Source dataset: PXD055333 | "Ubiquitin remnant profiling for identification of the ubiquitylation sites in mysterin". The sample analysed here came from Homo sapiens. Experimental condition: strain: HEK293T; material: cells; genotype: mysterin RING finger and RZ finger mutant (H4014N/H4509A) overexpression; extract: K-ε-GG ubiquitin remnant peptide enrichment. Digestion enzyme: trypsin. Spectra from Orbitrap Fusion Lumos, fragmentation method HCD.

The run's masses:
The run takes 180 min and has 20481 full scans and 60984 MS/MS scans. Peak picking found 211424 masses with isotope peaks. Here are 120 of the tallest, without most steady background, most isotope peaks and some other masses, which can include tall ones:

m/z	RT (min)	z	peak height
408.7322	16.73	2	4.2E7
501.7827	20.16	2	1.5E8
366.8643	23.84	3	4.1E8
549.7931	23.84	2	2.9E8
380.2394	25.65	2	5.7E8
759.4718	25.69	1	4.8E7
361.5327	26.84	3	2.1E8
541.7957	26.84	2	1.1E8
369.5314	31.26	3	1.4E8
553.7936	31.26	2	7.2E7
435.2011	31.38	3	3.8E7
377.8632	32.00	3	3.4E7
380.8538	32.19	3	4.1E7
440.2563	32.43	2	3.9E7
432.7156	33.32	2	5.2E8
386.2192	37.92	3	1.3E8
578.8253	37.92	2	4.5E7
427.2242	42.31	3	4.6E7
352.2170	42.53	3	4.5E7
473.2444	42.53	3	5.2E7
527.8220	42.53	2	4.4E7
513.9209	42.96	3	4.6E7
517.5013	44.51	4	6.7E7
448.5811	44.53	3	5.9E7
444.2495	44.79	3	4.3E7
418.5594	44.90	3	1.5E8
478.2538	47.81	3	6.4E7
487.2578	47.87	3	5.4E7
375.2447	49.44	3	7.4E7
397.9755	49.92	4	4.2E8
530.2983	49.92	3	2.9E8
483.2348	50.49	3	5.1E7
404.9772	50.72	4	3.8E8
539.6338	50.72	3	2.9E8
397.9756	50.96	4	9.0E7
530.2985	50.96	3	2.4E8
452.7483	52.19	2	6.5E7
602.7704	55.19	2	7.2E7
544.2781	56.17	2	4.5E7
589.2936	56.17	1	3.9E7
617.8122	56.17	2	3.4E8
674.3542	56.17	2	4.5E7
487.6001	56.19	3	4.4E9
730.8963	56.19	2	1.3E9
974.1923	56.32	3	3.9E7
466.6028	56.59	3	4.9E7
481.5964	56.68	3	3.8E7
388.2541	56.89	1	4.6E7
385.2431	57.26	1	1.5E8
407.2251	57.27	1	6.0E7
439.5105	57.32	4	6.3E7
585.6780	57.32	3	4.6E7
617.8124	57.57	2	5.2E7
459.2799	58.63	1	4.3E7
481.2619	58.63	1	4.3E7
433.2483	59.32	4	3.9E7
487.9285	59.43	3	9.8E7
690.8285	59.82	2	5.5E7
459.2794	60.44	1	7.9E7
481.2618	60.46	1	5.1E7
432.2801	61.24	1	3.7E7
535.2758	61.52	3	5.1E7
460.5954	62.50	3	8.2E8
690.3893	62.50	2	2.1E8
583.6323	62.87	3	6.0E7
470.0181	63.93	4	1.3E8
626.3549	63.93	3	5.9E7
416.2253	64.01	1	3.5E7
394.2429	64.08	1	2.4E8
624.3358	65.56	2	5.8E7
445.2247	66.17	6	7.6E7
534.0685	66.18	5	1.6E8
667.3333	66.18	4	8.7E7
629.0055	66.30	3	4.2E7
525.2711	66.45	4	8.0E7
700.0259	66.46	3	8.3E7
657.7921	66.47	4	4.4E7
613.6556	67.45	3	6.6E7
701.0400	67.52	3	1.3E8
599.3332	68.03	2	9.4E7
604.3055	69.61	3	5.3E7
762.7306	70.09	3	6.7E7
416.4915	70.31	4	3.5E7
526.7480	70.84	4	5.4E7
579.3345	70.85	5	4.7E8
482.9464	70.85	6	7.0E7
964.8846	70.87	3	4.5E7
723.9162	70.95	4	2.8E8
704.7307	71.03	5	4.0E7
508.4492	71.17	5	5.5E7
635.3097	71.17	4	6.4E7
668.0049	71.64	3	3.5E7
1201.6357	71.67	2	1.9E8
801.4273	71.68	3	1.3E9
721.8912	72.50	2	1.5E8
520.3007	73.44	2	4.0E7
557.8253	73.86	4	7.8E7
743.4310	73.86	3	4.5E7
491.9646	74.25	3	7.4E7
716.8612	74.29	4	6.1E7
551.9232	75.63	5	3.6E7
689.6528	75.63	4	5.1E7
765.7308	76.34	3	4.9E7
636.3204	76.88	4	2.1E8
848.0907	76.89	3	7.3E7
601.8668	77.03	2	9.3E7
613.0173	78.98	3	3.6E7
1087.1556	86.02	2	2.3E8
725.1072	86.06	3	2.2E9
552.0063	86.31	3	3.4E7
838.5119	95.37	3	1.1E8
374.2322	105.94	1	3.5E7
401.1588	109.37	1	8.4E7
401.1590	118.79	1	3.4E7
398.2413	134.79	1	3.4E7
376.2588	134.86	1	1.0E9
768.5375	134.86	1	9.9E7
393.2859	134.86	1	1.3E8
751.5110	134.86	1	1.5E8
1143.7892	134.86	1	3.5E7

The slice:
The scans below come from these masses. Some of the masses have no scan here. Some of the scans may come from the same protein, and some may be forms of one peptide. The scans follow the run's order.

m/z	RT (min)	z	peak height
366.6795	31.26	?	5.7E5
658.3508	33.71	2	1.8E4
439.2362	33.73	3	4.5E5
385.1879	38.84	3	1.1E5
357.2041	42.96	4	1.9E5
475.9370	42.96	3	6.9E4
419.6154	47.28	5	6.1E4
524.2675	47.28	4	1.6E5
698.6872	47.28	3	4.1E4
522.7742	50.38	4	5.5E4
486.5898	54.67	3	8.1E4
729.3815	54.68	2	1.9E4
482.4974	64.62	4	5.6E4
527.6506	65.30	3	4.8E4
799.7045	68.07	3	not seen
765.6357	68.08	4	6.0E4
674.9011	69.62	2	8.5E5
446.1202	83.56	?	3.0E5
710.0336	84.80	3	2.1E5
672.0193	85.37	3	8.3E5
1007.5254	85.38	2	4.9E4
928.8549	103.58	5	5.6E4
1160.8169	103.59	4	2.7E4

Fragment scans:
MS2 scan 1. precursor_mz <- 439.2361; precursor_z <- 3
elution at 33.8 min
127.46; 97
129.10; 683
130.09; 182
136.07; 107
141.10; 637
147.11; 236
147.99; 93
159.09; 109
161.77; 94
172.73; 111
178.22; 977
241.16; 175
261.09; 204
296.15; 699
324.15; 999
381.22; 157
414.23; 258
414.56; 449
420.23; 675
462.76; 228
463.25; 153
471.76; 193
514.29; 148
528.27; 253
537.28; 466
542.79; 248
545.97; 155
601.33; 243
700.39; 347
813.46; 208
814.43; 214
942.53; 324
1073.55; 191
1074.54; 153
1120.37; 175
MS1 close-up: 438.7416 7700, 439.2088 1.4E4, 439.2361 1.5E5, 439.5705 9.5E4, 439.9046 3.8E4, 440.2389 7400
Putative peptide: K(+114.04)MEIYRPHK
Match confidence: confident
Marked peaks:
ion	m/z
y1-H2O+	129.10
y1-NH3+	130.09
Y immonium	136.07
y1+	147.11
y3+	381.22
y7-H2O++	462.76
y7-NH3++	463.25
y7++	471.76
y8-H2O++	528.27
y8++	537.28
y5+	700.39
y6+	813.46
y7+	942.53
y8+	1073.55

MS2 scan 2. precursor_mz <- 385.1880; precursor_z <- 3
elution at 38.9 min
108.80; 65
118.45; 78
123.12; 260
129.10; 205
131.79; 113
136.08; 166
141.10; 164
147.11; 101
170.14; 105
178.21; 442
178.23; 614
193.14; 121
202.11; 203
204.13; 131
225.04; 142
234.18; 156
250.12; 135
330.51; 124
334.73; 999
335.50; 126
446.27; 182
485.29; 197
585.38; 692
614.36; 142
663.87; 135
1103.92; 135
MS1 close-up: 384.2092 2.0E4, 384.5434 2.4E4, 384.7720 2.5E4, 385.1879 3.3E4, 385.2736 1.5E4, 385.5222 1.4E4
Putative peptide: NYMMPAK(+114.04)GK
Match confidence: fairly confident
Marked peaks:
ion	m/z
y1-H2O+	129.10
Y immonium	136.08
y1+	147.11
y2+	204.13
a2+	250.12
y3+	446.27
y5+	614.36

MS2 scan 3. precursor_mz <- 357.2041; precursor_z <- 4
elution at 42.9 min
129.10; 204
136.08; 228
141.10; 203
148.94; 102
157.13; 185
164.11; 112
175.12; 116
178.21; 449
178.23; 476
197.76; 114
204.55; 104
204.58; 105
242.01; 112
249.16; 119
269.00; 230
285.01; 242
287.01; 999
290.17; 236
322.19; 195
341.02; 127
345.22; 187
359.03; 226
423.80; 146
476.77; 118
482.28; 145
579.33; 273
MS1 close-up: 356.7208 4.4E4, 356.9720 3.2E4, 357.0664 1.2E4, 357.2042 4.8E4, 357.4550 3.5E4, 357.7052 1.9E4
Putative peptide: VTK(+114.04)QYLPHVAR
Match confidence: fairly confident
Marked peaks:
ion	m/z
Y immonium	136.08
y1+	175.12
y5++	290.17
y3+	345.22
y4+	482.28
y5+	579.33

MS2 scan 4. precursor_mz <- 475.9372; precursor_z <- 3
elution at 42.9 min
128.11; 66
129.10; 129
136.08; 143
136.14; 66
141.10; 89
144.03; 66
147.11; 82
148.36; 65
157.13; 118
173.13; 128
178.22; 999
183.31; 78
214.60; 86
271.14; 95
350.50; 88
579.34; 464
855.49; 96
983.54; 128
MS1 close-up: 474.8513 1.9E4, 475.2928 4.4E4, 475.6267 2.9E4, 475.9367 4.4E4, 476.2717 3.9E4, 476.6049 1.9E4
Putative peptide: VTK(+114.04)QYLPHVAR
Match confidence: fairly confident
Marked peaks:
ion	m/z
Y immonium	136.08
a2+	173.13
y5+	579.34
y7+	855.49
y8+	983.54

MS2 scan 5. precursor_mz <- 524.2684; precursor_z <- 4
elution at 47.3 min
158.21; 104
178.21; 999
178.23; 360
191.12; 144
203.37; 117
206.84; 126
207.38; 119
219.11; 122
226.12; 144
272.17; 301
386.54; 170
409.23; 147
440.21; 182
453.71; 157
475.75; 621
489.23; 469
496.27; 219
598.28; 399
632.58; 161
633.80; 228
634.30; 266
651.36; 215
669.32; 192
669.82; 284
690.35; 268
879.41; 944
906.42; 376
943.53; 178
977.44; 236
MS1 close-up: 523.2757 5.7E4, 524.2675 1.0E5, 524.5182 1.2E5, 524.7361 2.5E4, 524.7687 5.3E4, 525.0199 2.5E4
Putative peptide: ATAK(+114.04)ATVAAFAASEGHSHPR
Match confidence: fairly confident
Marked peaks:
ion	m/z
b3-H2O+	226.12
y2+	272.17
y3+	409.23
y8++	453.71
y9++	489.23
y4+	496.27
y11++	598.28
y12++	633.80
y12++ M+1	634.30
y13++	669.32
y13++ M+1	669.82
y6+	690.35
y8+	906.42
y9+	977.44

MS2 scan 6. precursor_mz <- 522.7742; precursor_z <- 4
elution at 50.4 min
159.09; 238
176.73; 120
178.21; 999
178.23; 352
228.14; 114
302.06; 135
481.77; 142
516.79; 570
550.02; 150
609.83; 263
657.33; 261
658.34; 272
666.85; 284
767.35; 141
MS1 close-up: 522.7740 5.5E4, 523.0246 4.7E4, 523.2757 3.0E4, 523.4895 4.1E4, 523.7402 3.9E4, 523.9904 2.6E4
Putative peptide: QQTDIAVNWAGGLHHAK(+114.04)K
Match confidence: tentative
Alternatives: QQTDIAVNWAGGLHHAKK(+114.04) (doubtful)
Marked peaks (best match):
ion	m/z
W immonium	159.09
y9++	516.79
y10++	609.83
b6+	657.33
y11-NH3++	658.34
y11++	666.85

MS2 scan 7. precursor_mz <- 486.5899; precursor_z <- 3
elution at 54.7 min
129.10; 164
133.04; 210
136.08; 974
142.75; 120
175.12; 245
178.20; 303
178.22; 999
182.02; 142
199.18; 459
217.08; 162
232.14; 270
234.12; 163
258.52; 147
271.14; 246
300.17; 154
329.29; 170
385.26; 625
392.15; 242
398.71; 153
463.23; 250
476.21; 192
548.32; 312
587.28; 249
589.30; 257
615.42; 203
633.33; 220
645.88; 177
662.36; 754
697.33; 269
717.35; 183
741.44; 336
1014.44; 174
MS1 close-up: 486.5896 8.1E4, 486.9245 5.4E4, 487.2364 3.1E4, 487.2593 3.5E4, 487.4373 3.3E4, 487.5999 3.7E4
Putative peptide: GK(+114.04)YYAVNYPLR
Match confidence: confident
Marked peaks:
ion	m/z
Y immonium	136.08
y1+	175.12
b2+	300.17
y3+	385.26
b3+	463.23
y4+	548.32
y5+	662.36
b5+	697.33

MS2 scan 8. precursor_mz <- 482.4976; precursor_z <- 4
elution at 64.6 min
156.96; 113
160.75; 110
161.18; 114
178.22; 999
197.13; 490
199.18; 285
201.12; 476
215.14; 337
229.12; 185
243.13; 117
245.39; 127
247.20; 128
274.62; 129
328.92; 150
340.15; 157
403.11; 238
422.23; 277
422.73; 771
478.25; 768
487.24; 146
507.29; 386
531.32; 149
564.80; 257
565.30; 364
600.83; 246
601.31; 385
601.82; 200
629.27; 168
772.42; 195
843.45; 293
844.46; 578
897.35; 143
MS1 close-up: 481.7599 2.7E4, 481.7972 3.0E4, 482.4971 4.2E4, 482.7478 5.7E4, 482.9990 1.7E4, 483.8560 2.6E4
Putative peptide: LLGDDDVADGLAFHAK(+114.04)R
Match confidence: fairly confident
Marked peaks:
ion	m/z
a2+	199.18
internal-GDDD	403.11
y6++	422.23
prec-NH3++++	478.25
y8++	507.29
y9++	564.80
b6+	629.27
y5+	772.42
y6+	843.45

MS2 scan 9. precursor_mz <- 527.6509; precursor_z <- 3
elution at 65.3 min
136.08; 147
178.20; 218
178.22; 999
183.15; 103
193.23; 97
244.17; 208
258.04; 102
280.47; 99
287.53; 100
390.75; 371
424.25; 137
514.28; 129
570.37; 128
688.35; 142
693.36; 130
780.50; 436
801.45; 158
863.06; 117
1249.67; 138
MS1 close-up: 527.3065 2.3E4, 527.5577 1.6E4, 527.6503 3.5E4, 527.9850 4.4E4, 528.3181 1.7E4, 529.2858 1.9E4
Putative peptide: ISSK(+114.04)TGIPLNVLPK
Match confidence: fairly confident
Marked peaks:
ion	m/z
y2+	244.17
y7++	390.75
internal-PLNV	424.25
y5+	570.37
b6+	688.35
y7+	780.50
b7+	801.45

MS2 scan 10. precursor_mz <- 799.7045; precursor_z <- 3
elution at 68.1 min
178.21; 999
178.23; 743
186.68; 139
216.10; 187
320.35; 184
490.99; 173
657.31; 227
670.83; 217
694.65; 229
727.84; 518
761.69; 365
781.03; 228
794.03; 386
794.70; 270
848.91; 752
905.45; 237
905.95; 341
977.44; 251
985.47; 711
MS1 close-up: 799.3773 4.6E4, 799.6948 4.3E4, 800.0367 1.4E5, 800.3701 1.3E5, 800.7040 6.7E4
Putative peptide: (-17.03)-QTSQC(+57.02)LK(+114.04)NLETFC(+57.02)EETRR
Match confidence: fairly confident
Marked peaks:
ion	m/z
y10++	670.83
y11++	727.84
prec-NH3+++	794.03
y12++	848.91
y13++	905.45
y13++ M+1	905.95
y14++	985.47

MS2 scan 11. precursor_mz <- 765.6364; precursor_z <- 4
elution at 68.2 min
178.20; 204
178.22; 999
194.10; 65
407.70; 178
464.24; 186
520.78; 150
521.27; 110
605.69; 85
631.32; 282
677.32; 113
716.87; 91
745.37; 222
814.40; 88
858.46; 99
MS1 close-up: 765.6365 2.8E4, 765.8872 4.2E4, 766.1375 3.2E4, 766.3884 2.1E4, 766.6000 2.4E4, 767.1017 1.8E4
Putative peptide: KQDGFTHILLSTK(+114.04)SSENNSLNPEVMR
Match confidence: fairly confident
Marked peaks:
ion	m/z
b7++	407.70
b8++	464.24
b9++	520.78
y5+	631.32
b6+	677.32
y6+	745.37
b7+	814.40
y7+	858.46

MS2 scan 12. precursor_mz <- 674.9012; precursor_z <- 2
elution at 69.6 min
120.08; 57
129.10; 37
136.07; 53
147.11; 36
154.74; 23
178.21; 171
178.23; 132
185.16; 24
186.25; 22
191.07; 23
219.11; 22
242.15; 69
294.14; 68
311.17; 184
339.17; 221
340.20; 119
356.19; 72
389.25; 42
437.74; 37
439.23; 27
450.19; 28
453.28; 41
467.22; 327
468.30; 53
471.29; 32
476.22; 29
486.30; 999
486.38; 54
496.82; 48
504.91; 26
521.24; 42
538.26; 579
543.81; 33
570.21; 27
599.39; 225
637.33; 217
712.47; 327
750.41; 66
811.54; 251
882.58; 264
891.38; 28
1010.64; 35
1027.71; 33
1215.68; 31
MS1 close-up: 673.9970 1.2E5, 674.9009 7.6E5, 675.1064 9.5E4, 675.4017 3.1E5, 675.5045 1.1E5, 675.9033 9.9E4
Putative peptide: KGTAKVDFLK(+114.04)K
Match confidence: leaning
Alternatives: KGTAKVDFLKK(+114.04) (doubtful)
Marked peaks (best match):
ion	m/z
F immonium	120.08
y1-H2O+	129.10
y1+	147.11
b4-H2O+	340.20
y2+	389.25
b5-H2O+	468.30
b5+	486.30

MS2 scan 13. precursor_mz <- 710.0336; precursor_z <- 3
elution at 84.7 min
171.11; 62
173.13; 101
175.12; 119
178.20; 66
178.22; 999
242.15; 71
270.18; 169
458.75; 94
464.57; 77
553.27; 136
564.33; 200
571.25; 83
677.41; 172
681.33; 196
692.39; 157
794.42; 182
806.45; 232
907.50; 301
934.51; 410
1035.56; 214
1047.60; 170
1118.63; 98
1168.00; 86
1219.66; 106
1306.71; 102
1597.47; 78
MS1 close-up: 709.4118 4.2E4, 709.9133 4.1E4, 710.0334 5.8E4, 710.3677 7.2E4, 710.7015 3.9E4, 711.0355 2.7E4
Putative peptide: MSATFIGNSTAIQELFK(+114.04)R
Match confidence: confident
Marked peaks:
ion	m/z
y1+	175.12
y6-H2O++	458.75
y3+	564.33
y4+	677.41
y5+	806.45
y6+	934.51
y7+	1047.60
y8+	1118.63
y9+	1219.66
y10+	1306.71

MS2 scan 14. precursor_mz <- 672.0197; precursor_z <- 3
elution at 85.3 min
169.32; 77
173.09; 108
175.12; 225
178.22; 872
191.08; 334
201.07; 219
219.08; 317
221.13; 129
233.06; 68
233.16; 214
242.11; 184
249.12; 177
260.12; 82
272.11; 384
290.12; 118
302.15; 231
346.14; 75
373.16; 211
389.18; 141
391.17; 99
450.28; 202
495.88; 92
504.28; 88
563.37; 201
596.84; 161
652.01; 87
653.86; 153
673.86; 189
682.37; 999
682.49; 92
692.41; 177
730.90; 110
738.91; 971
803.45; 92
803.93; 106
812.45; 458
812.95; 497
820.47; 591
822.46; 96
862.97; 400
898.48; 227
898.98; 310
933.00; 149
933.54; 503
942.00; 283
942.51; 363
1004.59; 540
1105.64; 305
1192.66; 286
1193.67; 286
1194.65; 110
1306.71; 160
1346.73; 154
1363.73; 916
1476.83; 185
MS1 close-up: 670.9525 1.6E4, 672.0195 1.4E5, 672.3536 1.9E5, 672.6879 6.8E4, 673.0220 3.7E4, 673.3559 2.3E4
Relative to scan 13, the neutral mass is about 114.04 Da lighter. Shared peaks include that scan's y1+. Shifted by that mass: scan 13's y3+ to 450.28, y4+ to 563.37, y5+ to 692.41, y6+ to 820.47, y7+ to 933.54.
Putative peptide: MSATFIGNSTAIQELFKR
Match confidence: confident
Marked peaks:
ion	m/z
internal-AT	173.09
y1+	175.12
a2+	191.08
b2-H2O+	201.07
b2+	219.08
internal-TF-CO	221.13
internal-SAT-H2O	242.11
internal-TF	249.12
internal-SAT	260.12
b3-H2O+	272.11
b3+	290.12
b4-H2O+	373.16
b4+	391.17
y3+	450.28
y4+	563.37
y10++	596.84
y11++	653.86
y12-NH3++	673.86
y12++	682.37
y5+	692.41
y13++	738.91
y6-NH3+	803.45
y14-NH3++	803.93
y14++	812.45
y14++ M+1	812.95
y6+	820.47
y15++	862.97
y16++	898.48
y16++ M+1	898.98
y17-H2O++	933.00
y7+	933.54
y17++	942.00
y17++ M+1	942.51
y8+	1004.59
y9+	1105.64
y10+	1192.66
y10+ M+1	1193.67
y11+	1306.71
y12-NH3+	1346.73
y12+	1363.73
y13+	1476.83

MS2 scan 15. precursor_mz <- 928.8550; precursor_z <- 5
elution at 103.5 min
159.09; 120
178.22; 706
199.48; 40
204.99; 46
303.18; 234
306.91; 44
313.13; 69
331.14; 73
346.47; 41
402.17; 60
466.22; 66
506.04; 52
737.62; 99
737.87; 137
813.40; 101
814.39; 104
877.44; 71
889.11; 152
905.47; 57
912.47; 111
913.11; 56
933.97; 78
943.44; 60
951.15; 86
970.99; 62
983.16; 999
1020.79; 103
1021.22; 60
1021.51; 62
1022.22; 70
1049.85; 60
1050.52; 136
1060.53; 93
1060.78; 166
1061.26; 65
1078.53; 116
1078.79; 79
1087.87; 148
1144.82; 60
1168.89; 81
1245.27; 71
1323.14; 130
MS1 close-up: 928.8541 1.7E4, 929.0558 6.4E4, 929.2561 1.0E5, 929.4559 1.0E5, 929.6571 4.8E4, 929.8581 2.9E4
Putative peptide: GSWAC(+57.02)SIFDLK(+114.04)NSLPDALLPNLLDRTPNEEIDRQNDDQR
Match confidence: fairly confident
Marked peaks:
ion	m/z
W immonium	159.09
y2+	303.18
b3-H2O+	313.13
b3+	331.14
b4+	402.17
y7++	466.22
y20+++	813.40
y15++	943.44
y25+++	983.16
y27+++	1049.85
y28+++	1087.87

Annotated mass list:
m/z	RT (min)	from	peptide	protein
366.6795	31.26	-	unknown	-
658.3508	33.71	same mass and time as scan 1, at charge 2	K(+114.04)MEIYRPHK	HDAC1 (or a close relative)
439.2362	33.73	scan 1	K(+114.04)MEIYRPHK	HDAC1 (or a close relative)
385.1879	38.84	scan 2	NYMMPAK(+114.04)GK	LARS1
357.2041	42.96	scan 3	VTK(+114.04)QYLPHVAR	SURF4
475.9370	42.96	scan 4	VTK(+114.04)QYLPHVAR	SURF4
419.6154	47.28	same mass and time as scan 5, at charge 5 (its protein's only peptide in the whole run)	ATAK(+114.04)ATVAAFAASEGHSHPR	LIN7C (or a close relative) (rests on one peptide)
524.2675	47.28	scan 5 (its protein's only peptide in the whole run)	ATAK(+114.04)ATVAAFAASEGHSHPR	LIN7C (or a close relative) (rests on one peptide)
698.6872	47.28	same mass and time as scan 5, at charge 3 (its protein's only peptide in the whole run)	ATAK(+114.04)ATVAAFAASEGHSHPR	LIN7C (or a close relative) (rests on one peptide)
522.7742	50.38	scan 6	QQTDIAVNWAGGLHHAK(+114.04)K (only a guess)	HDAC1, if the peptide is right
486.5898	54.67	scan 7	GK(+114.04)YYAVNYPLR	HDAC1
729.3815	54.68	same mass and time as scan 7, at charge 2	GK(+114.04)YYAVNYPLR	HDAC1
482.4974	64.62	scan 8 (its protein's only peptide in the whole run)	LLGDDDVADGLAFHAK(+114.04)R	WDR62 (rests on one peptide)
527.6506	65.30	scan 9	ISSK(+114.04)TGIPLNVLPK	LTV1
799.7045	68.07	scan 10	(-17.03)-QTSQC(+57.02)LK(+114.04)NLETFC(+57.02)EETRR	LARS1
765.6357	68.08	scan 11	KQDGFTHILLSTK(+114.04)SSENNSLNPEVMR	CDYL
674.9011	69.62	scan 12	KGTAKVDFLK(+114.04)K (site uncertain)	LARS1
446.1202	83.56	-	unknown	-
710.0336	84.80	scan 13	MSATFIGNSTAIQELFK(+114.04)R	TUBB4B (or a close relative)
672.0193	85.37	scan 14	MSATFIGNSTAIQELFKR	TUBB4B (or a close relative)
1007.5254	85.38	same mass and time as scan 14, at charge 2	MSATFIGNSTAIQELFKR	TUBB4B (or a close relative)
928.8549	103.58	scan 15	GSWAC(+57.02)SIFDLK(+114.04)NSLPDALLPNLLDRTPNEEIDRQNDDQR	DOCK7
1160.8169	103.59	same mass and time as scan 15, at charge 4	GSWAC(+57.02)SIFDLK(+114.04)NSLPDALLPNLLDRTPNEEIDRQNDDQR	DOCK7

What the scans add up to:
- Scans 1 and 7: 2 peptides of Histone deacetylase 1 (HDAC1, Q13547). These scans cover residues 50-58 and 219-229 of its 482 residues. 1 of the peptides could also come from a close relative. Scan 6 may belong here too.
- Scans 2, 10 and 12: 3 peptides of Leucine--tRNA ligase, cytoplasmic (LARS1, Q9P2J5). These scans cover residues 5-15, 542-559 and 915-923 of its 1176 residues.